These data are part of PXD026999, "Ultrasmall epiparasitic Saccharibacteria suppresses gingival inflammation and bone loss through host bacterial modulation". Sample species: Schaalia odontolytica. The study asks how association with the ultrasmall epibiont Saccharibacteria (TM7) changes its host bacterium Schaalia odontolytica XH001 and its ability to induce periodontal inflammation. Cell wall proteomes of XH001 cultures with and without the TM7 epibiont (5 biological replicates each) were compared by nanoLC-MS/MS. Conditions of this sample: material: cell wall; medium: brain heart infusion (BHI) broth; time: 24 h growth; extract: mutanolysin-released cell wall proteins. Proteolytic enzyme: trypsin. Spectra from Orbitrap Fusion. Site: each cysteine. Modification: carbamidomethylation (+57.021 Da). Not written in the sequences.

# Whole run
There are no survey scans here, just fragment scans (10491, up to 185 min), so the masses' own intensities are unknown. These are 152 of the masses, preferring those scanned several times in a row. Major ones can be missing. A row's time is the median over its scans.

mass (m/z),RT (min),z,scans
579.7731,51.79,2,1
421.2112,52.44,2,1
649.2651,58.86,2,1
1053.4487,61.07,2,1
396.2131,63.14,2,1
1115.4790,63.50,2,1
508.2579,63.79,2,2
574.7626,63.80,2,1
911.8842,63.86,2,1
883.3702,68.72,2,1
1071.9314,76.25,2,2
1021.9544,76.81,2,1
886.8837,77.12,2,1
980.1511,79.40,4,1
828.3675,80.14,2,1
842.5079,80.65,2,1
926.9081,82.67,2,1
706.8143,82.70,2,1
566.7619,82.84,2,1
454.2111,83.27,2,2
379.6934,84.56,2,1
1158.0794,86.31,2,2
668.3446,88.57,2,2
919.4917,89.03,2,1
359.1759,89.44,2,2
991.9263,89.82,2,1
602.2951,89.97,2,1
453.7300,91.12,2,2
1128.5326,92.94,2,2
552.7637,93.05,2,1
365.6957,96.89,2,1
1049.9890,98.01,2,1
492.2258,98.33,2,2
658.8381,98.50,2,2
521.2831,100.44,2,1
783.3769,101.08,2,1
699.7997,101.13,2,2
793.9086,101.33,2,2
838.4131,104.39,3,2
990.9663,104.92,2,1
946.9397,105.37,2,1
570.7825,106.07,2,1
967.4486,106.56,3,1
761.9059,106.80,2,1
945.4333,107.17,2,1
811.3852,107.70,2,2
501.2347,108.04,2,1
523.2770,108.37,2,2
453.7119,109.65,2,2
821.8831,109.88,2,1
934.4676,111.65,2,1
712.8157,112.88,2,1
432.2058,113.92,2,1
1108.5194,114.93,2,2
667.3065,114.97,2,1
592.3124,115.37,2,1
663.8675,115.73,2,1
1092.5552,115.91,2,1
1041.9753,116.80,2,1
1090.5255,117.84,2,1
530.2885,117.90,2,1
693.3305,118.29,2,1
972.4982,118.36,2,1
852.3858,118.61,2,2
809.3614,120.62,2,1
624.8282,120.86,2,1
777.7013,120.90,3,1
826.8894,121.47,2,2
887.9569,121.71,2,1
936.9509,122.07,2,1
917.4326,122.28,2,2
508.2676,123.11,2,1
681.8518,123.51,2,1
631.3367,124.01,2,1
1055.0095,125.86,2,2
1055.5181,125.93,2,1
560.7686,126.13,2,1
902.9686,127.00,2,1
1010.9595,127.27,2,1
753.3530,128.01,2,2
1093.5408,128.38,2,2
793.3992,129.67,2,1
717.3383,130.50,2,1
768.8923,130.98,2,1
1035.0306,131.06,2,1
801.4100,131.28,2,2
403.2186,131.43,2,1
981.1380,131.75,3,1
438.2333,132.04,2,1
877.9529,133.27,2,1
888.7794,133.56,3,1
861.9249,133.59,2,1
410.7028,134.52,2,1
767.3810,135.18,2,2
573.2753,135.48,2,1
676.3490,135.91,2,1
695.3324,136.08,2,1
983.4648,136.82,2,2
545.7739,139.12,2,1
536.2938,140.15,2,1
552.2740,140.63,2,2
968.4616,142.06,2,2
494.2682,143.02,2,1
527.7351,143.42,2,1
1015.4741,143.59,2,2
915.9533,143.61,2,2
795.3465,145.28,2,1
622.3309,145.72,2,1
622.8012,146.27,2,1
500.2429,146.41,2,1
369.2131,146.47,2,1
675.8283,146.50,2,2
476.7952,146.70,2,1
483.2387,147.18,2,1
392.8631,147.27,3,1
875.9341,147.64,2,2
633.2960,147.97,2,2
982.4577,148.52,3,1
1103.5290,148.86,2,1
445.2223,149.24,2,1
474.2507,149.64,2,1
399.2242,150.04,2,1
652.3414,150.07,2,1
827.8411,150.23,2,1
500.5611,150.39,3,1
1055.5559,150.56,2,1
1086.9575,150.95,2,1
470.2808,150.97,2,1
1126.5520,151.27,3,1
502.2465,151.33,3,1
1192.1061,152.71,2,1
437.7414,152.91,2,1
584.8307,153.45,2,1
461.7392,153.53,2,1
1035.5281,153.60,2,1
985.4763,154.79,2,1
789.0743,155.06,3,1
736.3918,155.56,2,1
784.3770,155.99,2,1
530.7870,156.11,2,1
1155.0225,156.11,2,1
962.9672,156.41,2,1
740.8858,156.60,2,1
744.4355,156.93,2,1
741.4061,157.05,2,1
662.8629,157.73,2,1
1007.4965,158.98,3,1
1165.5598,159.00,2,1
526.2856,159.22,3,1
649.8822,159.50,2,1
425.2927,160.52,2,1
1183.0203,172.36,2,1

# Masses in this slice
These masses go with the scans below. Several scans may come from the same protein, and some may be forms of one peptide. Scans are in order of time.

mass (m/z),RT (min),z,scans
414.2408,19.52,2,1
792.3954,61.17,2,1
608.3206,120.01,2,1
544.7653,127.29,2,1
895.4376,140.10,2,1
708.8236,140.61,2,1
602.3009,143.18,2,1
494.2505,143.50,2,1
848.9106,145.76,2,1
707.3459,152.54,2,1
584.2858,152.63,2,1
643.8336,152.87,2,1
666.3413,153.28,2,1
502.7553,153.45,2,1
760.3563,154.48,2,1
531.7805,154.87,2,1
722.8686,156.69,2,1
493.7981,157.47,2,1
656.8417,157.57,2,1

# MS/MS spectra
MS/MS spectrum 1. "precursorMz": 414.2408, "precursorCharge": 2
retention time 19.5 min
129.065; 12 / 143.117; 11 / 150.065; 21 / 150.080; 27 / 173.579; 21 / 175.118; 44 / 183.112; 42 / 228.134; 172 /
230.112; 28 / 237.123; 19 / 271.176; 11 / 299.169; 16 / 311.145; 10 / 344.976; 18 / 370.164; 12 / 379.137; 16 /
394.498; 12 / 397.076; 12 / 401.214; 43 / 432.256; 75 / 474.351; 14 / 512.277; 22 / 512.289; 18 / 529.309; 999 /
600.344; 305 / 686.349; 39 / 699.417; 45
Hits:
- AGVAPGTVR | 0.99
Protein: O-acetylhomoserine aminocarboxypropyltransferase (APY09_04090, A0A0V8RZL9)
Peak labels: b2 (129.07) | y1 (175.12) | b3 (228.13) | a4 (271.18) | b4 (299.17) | y4 (432.26) | y5-NH3 (512.28) | y5 (529.31) | y6 (600.34) | y7 (699.42)

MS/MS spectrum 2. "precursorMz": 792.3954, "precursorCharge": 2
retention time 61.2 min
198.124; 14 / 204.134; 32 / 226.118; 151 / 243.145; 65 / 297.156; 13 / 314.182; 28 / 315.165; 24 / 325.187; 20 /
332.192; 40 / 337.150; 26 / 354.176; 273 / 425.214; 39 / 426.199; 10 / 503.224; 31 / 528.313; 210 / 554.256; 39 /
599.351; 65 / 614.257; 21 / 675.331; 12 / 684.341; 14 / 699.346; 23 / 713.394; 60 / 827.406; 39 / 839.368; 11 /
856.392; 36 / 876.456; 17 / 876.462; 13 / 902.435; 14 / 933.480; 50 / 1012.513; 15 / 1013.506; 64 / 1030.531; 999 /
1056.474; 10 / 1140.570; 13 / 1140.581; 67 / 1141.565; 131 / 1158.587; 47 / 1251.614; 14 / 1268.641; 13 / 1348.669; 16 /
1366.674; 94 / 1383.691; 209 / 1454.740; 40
Hits:
- [Acetyl]-SAPQQPGYNAPVQGK | 0.99
Protein: TM2 domain-containing protein (CYJ22_05840, A0A2I1HZN0)
Peak labels: int. PQ-CO (198.12) | y2 (204.13) | int. PQ (226.12) | int. APQ (297.16) | y3-H2O (314.18) | y3-NH3 (315.17) | int. PVQ (325.19) | y3 (332.19) | int. PQQ (354.18) | int. APQQ (425.21) | b4 (426.20) | int. PGYNA (503.22) | y5 (528.31) | b5 (554.26) | y6 (599.35) | y7 (713.39) | y8 (876.46) | y9 (933.48) | y10-NH3 (1013.51) | y10 (1030.53) | b10 (1056.47) | y11-NH3 (1141.57) | y11 (1158.59) | y13-NH3 (1366.67) | y13 (1383.69) | y14 (1454.74)

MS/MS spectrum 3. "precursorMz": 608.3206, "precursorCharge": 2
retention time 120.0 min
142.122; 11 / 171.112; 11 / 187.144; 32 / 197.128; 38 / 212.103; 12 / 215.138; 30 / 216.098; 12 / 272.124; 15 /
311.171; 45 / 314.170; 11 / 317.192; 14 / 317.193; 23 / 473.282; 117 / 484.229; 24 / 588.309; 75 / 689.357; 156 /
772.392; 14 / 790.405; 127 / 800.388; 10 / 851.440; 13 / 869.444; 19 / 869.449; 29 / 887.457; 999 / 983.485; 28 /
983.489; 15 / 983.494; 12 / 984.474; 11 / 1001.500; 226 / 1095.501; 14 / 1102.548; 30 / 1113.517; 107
Hits:
- LTNPTTDGVAAR | 0.99
Protein: O-acetylhomoserine aminocarboxypropyltransferase (APY09_04090, A0A0V8RZL9)
Peak labels: int. VA (171.11) | a2 (187.14) | b2-H2O (197.13) | int. NP (212.10) | b2 (215.14) | int. TN (216.10) | int. DGV (272.12) | b3-H2O (311.17) | y3 (317.19) | y5 (473.28) | y6 (588.31) | y7 (689.36) | y8-H2O (772.39) | y8 (790.41) | y9-H2O (869.45) | y9 (887.46) | y10-H2O (983.49) | y10-NH3 (984.47) | y10 (1001.50) | y11 (1102.55)

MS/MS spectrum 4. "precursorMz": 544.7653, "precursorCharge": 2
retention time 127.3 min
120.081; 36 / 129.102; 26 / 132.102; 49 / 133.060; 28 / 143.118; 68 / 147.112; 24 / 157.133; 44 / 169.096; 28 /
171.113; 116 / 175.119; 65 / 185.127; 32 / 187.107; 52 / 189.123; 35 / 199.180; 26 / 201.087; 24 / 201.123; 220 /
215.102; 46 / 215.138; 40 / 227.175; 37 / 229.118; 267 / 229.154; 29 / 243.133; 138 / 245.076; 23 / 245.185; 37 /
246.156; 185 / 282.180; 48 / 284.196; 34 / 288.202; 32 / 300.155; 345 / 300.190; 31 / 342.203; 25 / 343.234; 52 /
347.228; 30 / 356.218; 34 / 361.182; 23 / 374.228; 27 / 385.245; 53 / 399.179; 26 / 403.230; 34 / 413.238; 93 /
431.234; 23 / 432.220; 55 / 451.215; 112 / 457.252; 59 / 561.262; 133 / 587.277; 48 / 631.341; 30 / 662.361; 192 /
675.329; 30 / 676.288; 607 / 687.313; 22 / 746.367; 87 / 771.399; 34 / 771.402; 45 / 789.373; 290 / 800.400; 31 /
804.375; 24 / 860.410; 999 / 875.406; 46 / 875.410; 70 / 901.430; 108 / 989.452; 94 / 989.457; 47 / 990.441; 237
Hits:
- VEAIDEADAR | 0.99
Protein: Phosphoribosylformylglycinamidine synthase subunit PurS (purS, A0A0V8RYK9)
Peak labels: int. AI-CO (157.13) | y1 (175.12) | int. AI (185.13) | int. EA (201.09) | a2 (201.12) | b2 (229.12) | int. DE (245.08) | y2 (246.16) | b3 (300.16) | y3 (361.18) | a4 (385.25) | b4 (413.24) | y4 (432.22) | y5 (561.26) | y6 (676.29) | y7 (789.37) | y8 (860.41) | y9 (989.45)

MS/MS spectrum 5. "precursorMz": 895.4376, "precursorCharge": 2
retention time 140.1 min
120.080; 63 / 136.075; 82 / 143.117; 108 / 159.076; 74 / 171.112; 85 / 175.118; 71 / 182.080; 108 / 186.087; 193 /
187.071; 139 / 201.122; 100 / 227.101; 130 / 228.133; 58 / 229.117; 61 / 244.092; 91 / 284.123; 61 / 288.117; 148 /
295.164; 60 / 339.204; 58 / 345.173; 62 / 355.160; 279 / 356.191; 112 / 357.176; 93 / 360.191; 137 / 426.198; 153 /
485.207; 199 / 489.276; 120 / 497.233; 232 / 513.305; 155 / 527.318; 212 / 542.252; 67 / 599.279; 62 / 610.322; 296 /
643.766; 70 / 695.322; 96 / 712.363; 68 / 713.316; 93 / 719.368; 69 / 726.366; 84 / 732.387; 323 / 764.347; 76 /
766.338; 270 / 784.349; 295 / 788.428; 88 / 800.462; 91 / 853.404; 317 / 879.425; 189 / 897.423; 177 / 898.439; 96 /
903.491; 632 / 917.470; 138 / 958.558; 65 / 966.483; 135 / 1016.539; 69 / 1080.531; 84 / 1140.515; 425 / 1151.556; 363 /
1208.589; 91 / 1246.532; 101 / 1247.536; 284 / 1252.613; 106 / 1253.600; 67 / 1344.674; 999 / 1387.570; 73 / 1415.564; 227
Hits:
- DATPEQAAINEINAGIY | 0.99
Protein: UDP-N-acetylglucosamine diphosphorylase (APY09_05200, A0A0V8RS76)
Peak labels: imm Y (136.08) | a2 (159.08) | y1 (182.08) | b2 (187.07) | b3 (288.12) | y2 (295.16) | int. PEQ (355.16) | int. INAG (356.19) | int. INE (357.18) | int. PEQA (426.20) | int. PEQAA (497.23) | int. PEQAAI (610.32) | b7 (713.32) | b8-H2O (766.34) | b8 (784.35) | b9-H2O (879.43) | b9 (897.42) | b11 (1140.52) | b12 (1253.60)

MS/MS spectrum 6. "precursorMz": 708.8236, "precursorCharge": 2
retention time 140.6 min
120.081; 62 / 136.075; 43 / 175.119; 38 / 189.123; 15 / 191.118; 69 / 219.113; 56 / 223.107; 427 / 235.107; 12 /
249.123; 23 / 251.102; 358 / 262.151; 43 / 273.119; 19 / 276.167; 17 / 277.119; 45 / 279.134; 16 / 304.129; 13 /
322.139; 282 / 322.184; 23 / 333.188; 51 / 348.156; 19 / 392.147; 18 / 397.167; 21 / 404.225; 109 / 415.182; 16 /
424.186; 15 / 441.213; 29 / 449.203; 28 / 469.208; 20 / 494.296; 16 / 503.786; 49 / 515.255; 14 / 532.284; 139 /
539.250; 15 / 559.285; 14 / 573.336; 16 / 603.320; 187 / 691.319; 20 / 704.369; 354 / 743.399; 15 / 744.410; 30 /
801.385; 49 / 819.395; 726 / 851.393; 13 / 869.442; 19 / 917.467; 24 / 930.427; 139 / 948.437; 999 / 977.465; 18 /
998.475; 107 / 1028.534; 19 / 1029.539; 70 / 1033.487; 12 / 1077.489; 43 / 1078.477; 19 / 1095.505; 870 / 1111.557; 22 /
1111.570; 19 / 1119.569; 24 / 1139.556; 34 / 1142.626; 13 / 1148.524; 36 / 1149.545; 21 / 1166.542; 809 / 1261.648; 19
Hits:
- SYAFEDTAQAASR | 0.99
Protein: O-acetylhomoserine aminocarboxypropyltransferase (APY09_04090, A0A0V8RZL9)
Peak labels: imm F (120.08) | imm Y (136.08) | y1 (175.12) | int. AF-CO (191.12) | int. AF (219.11) | a2 (223.11) | int. YA (235.11) | int. FE-CO (249.12) | b2 (251.10) | y2 (262.15) | int. FE (277.12) | b3-H2O (304.13) | b3 (322.14) | y3 (333.19) | int. AFE (348.16) | int. FED (392.15) | y4 (404.23) | a4 (441.21) | b4 (469.21) | y5-NH3 (515.26) | y5 (532.28) | y10-H2O^2+ (539.25) | y6 (603.32) | y7 (704.37) | y8-H2O (801.39) | y8 (819.40) | y9-H2O (930.43) | y9 (948.44) | y10-H2O (1077.49) | y10-NH3 (1078.48) | y10 (1095.51) | y11-H2O (1148.52) | y11 (1166.54)

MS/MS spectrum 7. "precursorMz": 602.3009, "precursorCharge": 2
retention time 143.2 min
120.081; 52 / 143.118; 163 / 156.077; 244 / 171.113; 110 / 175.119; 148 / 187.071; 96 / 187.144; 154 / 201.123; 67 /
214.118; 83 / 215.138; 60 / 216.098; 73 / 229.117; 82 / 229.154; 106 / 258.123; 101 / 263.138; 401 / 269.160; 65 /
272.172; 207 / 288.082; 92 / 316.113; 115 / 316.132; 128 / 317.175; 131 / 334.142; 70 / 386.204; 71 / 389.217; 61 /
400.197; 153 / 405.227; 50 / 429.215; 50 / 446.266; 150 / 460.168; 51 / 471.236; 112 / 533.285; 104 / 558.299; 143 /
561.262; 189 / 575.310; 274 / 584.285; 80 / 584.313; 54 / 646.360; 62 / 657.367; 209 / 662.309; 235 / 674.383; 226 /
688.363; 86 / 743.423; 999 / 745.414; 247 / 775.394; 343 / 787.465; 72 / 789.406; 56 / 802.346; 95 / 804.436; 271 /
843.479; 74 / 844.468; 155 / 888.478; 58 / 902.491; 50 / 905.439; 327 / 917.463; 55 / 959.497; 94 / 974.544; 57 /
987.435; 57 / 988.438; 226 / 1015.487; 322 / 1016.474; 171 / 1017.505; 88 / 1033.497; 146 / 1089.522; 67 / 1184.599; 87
Hits:
- AVQCGLEALDK | 0.70
Protein: UDP-N-acetylglucosamine diphosphorylase (APY09_05200, A0A0V8RS76), if the peptide is right
Peak labels: a2 (143.12) | b2 (171.11) | y4 (446.27) | y5 (575.31) | y7 (745.41) | y8 (905.44) | y9-H2O (1015.49) | y9-NH3 (1016.47) | y9 (1033.50)

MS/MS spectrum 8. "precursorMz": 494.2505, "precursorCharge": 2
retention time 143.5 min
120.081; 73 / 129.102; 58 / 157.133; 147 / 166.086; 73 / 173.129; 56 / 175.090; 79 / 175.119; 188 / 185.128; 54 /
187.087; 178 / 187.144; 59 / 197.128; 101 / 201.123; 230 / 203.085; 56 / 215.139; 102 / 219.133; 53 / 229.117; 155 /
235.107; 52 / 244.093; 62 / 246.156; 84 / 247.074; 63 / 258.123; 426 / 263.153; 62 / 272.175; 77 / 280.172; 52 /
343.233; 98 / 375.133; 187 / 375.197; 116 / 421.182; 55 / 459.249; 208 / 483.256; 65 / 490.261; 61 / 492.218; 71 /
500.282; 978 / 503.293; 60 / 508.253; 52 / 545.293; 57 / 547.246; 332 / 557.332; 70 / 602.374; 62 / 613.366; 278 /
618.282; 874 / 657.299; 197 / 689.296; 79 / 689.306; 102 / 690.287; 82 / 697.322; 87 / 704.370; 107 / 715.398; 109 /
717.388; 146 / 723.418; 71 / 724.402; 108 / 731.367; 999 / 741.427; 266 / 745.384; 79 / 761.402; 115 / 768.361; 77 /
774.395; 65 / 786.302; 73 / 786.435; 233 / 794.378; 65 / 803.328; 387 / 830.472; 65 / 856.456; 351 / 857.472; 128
Hits:
- MDQLPLDR | 0.98
Protein: Ribonuclease J (rnj, A0A2X0VEJ6)
Peak labels: y1 (175.12) | b2 (247.07) | b3 (375.13) | y4-NH3 (483.26) | y4 (500.28) | y5 (613.37) | y6-H2O (723.42) | y6-NH3 (724.40) | y6 (741.43) | y7 (856.46)

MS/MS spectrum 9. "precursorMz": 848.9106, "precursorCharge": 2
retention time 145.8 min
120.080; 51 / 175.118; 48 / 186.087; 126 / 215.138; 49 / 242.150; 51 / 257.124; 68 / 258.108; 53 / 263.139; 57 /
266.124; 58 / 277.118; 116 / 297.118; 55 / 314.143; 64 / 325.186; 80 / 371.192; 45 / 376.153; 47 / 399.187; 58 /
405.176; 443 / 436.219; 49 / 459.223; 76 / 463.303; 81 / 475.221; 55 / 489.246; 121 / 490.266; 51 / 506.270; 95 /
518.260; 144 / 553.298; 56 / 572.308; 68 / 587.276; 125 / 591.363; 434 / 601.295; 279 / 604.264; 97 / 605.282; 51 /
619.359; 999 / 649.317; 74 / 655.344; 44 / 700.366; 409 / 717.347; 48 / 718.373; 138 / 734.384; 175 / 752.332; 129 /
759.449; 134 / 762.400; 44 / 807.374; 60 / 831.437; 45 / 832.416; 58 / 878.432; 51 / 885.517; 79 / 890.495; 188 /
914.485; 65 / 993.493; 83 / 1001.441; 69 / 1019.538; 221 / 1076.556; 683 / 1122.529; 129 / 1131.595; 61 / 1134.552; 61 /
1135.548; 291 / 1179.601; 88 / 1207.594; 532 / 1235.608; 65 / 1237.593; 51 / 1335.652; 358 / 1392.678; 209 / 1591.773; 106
Hits:
- VLIHQPAMEGMQGQAS | 0.99
Protein: ATP-dependent Clp protease proteolytic subunit (clpP, A0A0V8RSQ6)
Peak labels: int. GQA (257.12) | int. QGQ (314.14) | b4 (463.30) | b5 (591.36) | b7 (759.45) | b8 (890.50) | b9 (1019.54) | b10 (1076.56) | a11 (1179.60) | b11 (1207.59) | b12 (1335.65) | b13 (1392.68) | b15 (1591.77)

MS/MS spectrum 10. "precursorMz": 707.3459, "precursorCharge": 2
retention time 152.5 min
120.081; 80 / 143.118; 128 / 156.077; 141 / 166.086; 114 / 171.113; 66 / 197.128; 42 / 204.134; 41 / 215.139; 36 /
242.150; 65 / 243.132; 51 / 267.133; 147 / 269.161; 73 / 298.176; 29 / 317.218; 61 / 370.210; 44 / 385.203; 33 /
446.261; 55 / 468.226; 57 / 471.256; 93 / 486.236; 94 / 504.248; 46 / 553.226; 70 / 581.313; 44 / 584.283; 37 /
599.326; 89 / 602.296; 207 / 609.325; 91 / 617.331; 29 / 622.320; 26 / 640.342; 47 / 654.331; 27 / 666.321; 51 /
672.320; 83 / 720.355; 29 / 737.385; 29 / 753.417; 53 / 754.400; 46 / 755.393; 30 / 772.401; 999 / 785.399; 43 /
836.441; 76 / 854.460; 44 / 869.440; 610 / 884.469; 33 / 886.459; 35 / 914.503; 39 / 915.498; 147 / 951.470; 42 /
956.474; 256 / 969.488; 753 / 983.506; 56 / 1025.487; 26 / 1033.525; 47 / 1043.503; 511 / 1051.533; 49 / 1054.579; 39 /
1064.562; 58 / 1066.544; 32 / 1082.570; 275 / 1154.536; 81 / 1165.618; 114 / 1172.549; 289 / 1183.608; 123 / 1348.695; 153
Hits:
- AGLESSPYYELGK | 0.99
Protein: O-acetylhomoserine aminocarboxypropyltransferase (APY09_04090, A0A0V8RZL9)
Peak labels: int. GL-CO (143.12) | int. GL (171.11) | y2 (204.13) | int. LE-CO (215.14) | b3 (242.15) | int. LE (243.13) | y3 (317.22) | y4 (446.26) | int. PYYE (553.23) | y5 (609.33) | y7 (869.44) | y8 (956.47) | y9-H2O (1025.49) | y9 (1043.50) | y10-H2O (1154.54) | y10 (1172.55)

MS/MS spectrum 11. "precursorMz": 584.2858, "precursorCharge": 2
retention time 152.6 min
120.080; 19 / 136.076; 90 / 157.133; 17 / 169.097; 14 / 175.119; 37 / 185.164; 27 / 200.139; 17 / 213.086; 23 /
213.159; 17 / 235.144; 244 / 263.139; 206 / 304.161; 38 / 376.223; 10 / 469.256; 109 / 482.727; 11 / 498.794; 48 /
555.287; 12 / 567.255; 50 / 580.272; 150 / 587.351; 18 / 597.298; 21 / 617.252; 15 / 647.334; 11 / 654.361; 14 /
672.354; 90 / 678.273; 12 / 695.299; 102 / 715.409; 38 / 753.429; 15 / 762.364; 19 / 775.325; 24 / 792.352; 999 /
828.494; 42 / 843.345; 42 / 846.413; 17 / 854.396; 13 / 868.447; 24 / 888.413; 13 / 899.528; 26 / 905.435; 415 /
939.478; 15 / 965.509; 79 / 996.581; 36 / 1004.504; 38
Hits:
- YVLPDFEER | 0.99
Protein: ATP-dependent Clp protease proteolytic subunit (clpP, A0A0V8RSQ6)
Peak labels: imm F (120.08) | imm Y (136.08) | y1 (175.12) | int. VL-CO (185.16) | int. PD (213.09) | int. VL (213.16) | a2 (235.14) | b2 (263.14) | y2 (304.16) | b3 (376.22) | y4 (580.27) | y5-NH3 (678.27) | y5 (695.30) | y6-NH3 (775.33) | y6 (792.35) | y7-NH3 (888.41) | y7 (905.44) | y8 (1004.50)

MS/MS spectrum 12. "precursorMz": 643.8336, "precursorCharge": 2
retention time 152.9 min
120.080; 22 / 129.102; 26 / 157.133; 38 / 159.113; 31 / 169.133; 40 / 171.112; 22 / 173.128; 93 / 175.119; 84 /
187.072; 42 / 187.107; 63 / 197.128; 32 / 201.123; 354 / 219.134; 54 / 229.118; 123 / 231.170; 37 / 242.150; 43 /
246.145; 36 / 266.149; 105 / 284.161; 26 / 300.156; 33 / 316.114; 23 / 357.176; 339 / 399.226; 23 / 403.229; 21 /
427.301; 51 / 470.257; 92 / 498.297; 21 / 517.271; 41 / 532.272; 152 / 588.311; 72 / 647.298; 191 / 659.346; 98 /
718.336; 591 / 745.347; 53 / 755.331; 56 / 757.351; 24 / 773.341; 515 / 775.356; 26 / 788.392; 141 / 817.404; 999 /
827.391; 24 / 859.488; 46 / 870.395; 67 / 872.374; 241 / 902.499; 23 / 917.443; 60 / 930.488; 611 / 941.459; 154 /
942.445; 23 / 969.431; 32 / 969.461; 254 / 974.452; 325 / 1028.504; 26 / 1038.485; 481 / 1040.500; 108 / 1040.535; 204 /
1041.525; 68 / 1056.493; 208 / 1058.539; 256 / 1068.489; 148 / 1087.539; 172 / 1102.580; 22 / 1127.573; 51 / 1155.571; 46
Hits:
- DIQIVADEIDR | 0.99
Protein: ATP-dependent Clp protease proteolytic subunit (clpP, A0A0V8RSQ6)
Peak labels: int. VA (171.11) | y1 (175.12) | int. AD (187.07) | a2 (201.12) | b2 (229.12) | int. IQ (242.15) | int. ADE (316.11) | b3 (357.18) | int. IVAD (399.23) | y3 (403.23) | b4 (470.26) | y4 (532.27) | y5 (647.30) | y6 (718.34) | y7 (817.40) | y8 (930.49) | y9-H2O (1040.54) | y9-NH3 (1041.53) | y9 (1058.54)

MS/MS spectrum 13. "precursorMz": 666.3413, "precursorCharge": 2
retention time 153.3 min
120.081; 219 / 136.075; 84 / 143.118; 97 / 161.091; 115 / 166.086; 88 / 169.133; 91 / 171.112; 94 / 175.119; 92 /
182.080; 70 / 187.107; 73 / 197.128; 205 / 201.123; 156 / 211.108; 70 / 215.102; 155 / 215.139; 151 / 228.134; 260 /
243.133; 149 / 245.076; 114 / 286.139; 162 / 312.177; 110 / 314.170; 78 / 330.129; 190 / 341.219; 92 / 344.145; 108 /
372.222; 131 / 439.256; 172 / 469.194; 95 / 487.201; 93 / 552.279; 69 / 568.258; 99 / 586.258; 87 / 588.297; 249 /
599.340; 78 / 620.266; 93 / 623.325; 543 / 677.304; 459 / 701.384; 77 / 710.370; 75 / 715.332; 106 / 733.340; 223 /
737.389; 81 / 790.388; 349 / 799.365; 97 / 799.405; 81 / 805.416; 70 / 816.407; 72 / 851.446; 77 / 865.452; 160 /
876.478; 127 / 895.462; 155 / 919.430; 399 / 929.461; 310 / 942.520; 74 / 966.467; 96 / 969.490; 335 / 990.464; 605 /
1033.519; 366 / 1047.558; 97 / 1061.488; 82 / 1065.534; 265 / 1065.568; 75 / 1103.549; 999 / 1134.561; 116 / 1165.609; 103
Hits:
- VQLAELGAEMNR via the M+1 peak | 0.90
Protein: UDP-N-acetylglucosamine diphosphorylase (APY09_05200, A0A0V8RS76)
Peak labels: y1 (175.12) | b2-NH3 (211.11) | b2 (228.13) | int. LAE (314.17) | b3 (341.22) | y10^2+ (552.28) | y6 (677.30) | y7 (790.39) | y8 (919.43) | y9 (990.46) | y10 (1103.55)

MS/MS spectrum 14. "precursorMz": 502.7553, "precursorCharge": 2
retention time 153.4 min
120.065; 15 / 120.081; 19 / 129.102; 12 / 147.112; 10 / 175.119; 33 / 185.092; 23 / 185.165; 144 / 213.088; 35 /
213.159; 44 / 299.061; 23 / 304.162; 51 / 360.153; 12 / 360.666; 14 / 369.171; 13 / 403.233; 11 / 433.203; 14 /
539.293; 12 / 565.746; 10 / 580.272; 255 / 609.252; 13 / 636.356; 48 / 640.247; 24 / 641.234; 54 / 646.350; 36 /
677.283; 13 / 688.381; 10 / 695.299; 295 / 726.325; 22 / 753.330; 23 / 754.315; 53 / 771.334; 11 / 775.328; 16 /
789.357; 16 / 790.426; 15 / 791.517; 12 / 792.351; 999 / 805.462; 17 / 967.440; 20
Relative to scan 11, this peptide measures about 163.06 Da lighter. Shared peaks include that scan's y1, y2, y4, y5 and y6. Moved by the same mass: scan 11's b3 to 213.16 (b2 here).
Hits:
- VLPDFEER | 0.99
Protein: ATP-dependent Clp protease proteolytic subunit (clpP, A0A0V8RSQ6)
Peak labels: imm F (120.08) | y1 (175.12) | int. PD-CO (185.09) | a2 (185.17) | int. PD (213.09) | b2 (213.16) | y2 (304.16) | int. PDF (360.15) | y3 (433.20) | y4 (580.27) | y5-H2O (677.28) | y5 (695.30) | y6-NH3 (775.33) | y6 (792.35)

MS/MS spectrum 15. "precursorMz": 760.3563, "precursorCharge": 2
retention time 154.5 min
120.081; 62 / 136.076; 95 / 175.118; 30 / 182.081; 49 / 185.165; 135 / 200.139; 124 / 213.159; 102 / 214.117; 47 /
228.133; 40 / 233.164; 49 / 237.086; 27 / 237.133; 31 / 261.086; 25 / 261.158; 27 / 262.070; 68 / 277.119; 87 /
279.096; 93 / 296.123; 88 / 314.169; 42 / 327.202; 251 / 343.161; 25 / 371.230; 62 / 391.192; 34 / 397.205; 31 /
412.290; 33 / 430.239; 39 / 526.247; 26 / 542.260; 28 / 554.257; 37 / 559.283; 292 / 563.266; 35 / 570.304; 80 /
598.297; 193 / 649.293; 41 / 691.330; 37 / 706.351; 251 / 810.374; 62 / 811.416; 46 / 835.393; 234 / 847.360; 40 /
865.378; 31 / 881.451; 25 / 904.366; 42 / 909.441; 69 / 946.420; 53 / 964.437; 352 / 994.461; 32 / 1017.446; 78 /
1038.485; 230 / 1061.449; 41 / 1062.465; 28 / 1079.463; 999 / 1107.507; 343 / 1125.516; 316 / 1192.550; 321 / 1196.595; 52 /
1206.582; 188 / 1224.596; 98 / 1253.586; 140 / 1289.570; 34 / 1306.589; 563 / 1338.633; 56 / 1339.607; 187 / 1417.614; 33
Hits:
- FLEAHPDVESVNY | 0.99
Protein: O-acetylhomoserine aminocarboxypropyltransferase (APY09_04090, A0A0V8RZL9)
Peak labels: imm F (120.08) | imm Y (136.08) | y1 (182.08) | a2 (233.16) | b2 (261.16) | y2-NH3 (279.10) | y2 (296.12) | int. LEA (314.17) | b10-H2O^2+ (554.26) | b10^2+ (563.27) | a5 (570.30) | b5 (598.30) | b7 (810.37) | a8 (881.45) | b8 (909.44) | b9 (1038.49) | b10-H2O (1107.51) | b10 (1125.52) | a11 (1196.60) | b11-H2O (1206.58) | b11 (1224.60) | b12 (1338.63)

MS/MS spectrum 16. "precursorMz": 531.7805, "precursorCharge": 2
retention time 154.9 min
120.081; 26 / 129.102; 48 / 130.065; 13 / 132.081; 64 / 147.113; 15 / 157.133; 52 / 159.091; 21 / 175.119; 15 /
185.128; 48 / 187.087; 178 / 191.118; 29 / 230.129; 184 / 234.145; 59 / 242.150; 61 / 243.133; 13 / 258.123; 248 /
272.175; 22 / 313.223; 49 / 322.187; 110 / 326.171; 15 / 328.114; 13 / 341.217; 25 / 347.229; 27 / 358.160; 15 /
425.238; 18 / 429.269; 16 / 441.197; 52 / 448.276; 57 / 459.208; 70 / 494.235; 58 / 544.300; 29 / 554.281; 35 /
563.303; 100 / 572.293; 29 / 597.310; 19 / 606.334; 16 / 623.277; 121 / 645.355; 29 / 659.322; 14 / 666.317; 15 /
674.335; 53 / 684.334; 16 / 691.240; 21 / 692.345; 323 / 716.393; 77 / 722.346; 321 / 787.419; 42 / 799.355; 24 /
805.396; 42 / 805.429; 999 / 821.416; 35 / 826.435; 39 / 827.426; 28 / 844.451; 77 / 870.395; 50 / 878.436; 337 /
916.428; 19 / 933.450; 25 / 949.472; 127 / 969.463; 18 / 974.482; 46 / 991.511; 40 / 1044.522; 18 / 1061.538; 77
Hits:
- AWLEDTISK | 0.90
Protein: ATP-dependent Clp protease proteolytic subunit (clpP, A0A0V8RSQ6)
Peak labels: y1-H2O (129.10) | y1 (147.11) | imm W (159.09) | a2 (230.13) | y2 (234.15) | int. LE (243.13) | b2 (258.12) | y3 (347.23) | int. LED (358.16) | y4 (448.28) | int. LEDT (459.21) | y5 (563.30) | y6-H2O (674.34) | y6 (692.35) | y7-H2O (787.42) | y7 (805.43) | y8-NH3 (974.48) | y8 (991.51)

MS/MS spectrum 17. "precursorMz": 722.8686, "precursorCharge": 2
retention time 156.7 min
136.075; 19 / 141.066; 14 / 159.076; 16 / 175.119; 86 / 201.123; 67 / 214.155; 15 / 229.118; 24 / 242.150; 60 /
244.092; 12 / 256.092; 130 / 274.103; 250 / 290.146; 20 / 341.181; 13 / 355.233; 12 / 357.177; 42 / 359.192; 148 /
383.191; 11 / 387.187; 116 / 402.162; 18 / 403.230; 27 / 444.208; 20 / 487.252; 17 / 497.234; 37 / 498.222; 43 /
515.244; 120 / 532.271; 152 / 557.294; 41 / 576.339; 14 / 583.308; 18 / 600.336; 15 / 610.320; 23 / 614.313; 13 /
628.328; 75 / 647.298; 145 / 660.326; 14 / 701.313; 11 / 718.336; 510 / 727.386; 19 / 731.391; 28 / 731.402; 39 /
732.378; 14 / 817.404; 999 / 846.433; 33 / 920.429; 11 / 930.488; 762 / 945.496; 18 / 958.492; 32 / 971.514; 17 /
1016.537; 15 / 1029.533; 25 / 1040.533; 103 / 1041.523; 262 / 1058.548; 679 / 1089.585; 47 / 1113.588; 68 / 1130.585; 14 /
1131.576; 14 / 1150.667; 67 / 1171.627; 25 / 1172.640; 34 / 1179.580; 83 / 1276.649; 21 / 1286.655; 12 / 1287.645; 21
Relative to scan 12, the neutral mass is about 158.07 Da heavier. Recurring here: that scan's y1, y3, y4, y5, y6, y7, y8 and y9. Shifted by that mass: that scan's b2 to 387.19 (b4 here), b3 to 515.24 (b5 here), b4 to 628.33 (b6 here).
Hits:
- ASDIQIVADEIDR | 0.99
Protein: ATP-dependent Clp protease proteolytic subunit (clpP, A0A0V8RSQ6)
Peak labels: b2-H2O (141.07) | b2 (159.08) | y1 (175.12) | int. DI-CO (201.12) | int. IQ-CO (214.16) | int. DI (229.12) | int. IQ (242.15) | b3-H2O (256.09) | b3 (274.10) | y2 (290.15) | int. IQI (355.23) | int. DIQ (357.18) | a4 (359.19) | b4 (387.19) | y3 (403.23) | int. SDIQ (444.21) | a5 (487.25) | b5-H2O (497.23) | b5-NH3 (498.22) | b5 (515.24) | y4 (532.27) | a6 (600.34) | b6-H2O (610.32) | b6 (628.33) | y5 (647.30) | y6-NH3 (701.31) | y6 (718.34) | y7 (817.40) | y8 (930.49) | y9-H2O (1040.53) | y9-NH3 (1041.52) | y9 (1058.55) | y10 (1171.63) | y10 isotope (1172.64) | y11 (1286.66)

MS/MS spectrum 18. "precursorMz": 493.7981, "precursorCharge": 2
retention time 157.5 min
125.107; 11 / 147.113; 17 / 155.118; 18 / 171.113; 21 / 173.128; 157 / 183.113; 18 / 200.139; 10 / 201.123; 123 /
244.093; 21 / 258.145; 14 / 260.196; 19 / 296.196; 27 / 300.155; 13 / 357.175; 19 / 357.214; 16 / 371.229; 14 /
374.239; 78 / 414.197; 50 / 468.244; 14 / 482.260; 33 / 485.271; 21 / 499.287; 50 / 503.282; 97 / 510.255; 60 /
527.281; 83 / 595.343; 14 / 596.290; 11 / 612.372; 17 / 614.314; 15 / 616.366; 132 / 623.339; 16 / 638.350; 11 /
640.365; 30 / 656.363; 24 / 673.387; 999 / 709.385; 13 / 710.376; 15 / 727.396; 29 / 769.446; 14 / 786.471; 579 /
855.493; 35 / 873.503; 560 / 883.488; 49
Hits:
- LSIGLENIK | 0.99
Protein: O-acetylhomoserine aminocarboxypropyltransferase (APY09_04090, A0A0V8RZL9)
Peak labels: y1 (147.11) | int. IG (171.11) | a2 (173.13) | b2-H2O (183.11) | b2 (201.12) | int. EN (244.09) | int. SIG (258.15) | y2 (260.20) | b3-H2O (296.20) | int. GLE (300.16) | int. LEN (357.18) | y3-NH3 (357.21) | b4 (371.23) | y3 (374.24) | int. GLEN (414.20) | y4-H2O (485.27) | y4 (503.28) | b6-H2O (595.34) | y5 (616.37) | y6-NH3 (656.36) | y6 (673.39) | b7-H2O (709.39) | b7-NH3 (710.38) | b7 (727.40) | y7-NH3 (769.45) | y7 (786.47) | y8-H2O (855.49) | y8 (873.50)

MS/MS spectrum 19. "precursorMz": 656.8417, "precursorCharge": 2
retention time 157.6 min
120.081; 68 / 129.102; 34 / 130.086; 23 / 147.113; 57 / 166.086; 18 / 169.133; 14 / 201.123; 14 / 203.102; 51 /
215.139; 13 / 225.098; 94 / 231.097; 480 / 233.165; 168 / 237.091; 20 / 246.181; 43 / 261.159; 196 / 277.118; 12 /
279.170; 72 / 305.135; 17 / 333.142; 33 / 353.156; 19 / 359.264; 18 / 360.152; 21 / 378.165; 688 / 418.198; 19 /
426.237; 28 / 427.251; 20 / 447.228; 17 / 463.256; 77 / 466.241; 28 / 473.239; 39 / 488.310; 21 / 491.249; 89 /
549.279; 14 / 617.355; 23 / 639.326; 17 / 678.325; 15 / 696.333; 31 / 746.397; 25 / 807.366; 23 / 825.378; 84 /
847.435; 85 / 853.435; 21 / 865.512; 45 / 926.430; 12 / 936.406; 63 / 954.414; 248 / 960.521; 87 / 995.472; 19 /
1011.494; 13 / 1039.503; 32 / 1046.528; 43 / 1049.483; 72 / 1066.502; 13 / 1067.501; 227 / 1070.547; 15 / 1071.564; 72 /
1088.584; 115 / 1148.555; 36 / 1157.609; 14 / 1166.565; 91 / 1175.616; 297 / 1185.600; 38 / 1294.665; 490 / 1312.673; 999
Hits:
- HSQLTEEELVK | 0.99
Protein: O-acetylhomoserine aminocarboxypropyltransferase (APY09_04090, A0A0V8RZL9)
Peak labels: y1-H2O (129.10) | y1-NH3 (130.09) | y1 (147.11) | b2 (225.10) | y2 (246.18) | b3 (353.16) | y3 (359.26) | b4 (466.24) | y4 (488.31) | b5-H2O (549.28) | y5 (617.36) | b6-H2O (678.33) | b6 (696.33) | y6 (746.40) | b7-H2O (807.37) | b7 (825.38) | y7 (847.44) | b8-H2O (936.41) | b8 (954.41) | y8 (960.52) | a9 (1039.50) | b9-H2O (1049.48) | b9 (1067.50) | y9-NH3 (1071.56) | y9 (1088.58) | b10-H2O (1148.56) | y10-H2O (1157.61) | b10 (1166.57) | y10 (1175.62) | prec (1312.67)

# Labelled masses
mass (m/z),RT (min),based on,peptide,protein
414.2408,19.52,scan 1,AGVAPGTVR,O-acetylhomoserine aminocarboxypropyltransferase (A0A0V8RZL9)
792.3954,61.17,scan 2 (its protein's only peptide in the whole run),[Acetyl]-SAPQQPGYNAPVQGK,TM2 domain-containing protein (A0A2I1HZN0) (rests on one peptide)
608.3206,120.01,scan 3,LTNPTTDGVAAR,O-acetylhomoserine aminocarboxypropyltransferase (A0A0V8RZL9)
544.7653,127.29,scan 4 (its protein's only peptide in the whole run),VEAIDEADAR,purS (rests on one peptide)
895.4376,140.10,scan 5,DATPEQAAINEINAGIY,UDP-N-acetylglucosamine diphosphorylase (A0A0V8RS76)
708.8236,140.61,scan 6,SYAFEDTAQAASR,O-acetylhomoserine aminocarboxypropyltransferase (A0A0V8RZL9)
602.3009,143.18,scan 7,AVQCGLEALDK (uncertain),"UDP-N-acetylglucosamine diphosphorylase (A0A0V8RS76), if the peptide is right"
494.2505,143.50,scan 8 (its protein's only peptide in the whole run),MDQLPLDR,rnj (rests on one peptide)
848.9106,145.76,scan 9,VLIHQPAMEGMQGQAS,clpP
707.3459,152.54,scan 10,AGLESSPYYELGK,O-acetylhomoserine aminocarboxypropyltransferase (A0A0V8RZL9)
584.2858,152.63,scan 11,YVLPDFEER,clpP
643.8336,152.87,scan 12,DIQIVADEIDR,clpP
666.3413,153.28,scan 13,VQLAELGAEMNR via the M+1 peak,UDP-N-acetylglucosamine diphosphorylase (A0A0V8RS76)
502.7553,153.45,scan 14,VLPDFEER,clpP
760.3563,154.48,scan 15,FLEAHPDVESVNY,O-acetylhomoserine aminocarboxypropyltransferase (A0A0V8RZL9)
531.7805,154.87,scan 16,AWLEDTISK,clpP
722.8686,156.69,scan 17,ASDIQIVADEIDR,clpP
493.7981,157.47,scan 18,LSIGLENIK,O-acetylhomoserine aminocarboxypropyltransferase (A0A0V8RZL9)
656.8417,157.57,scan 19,HSQLTEEELVK,O-acetylhomoserine aminocarboxypropyltransferase (A0A0V8RZL9)

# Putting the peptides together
- Scans 1, 3, 6, 10, 15, 18 and 19: 7 peptides of O-acetylhomoserine aminocarboxypropyltransferase (APY09_04090, A0A0V8RZL9). These scans cover residues 35-47, 60-71, 317-342 and 395-423 of its 441 residues.
- Scans 5 and 13: 2 peptides of UDP-N-acetylglucosamine diphosphorylase (APY09_05200, A0A0V8RS76). These scans cover residues 166-182 and 239-250 of its 349 residues. Scan 7 may belong here too.
- Scans 9, 11, 12, 14, 16 and 17: 6 peptides of ATP-dependent Clp protease proteolytic subunit (clpP, A0A0V8RSQ6). These scans cover residues 19-27, 137-163 and 166-174 of its 214 residues.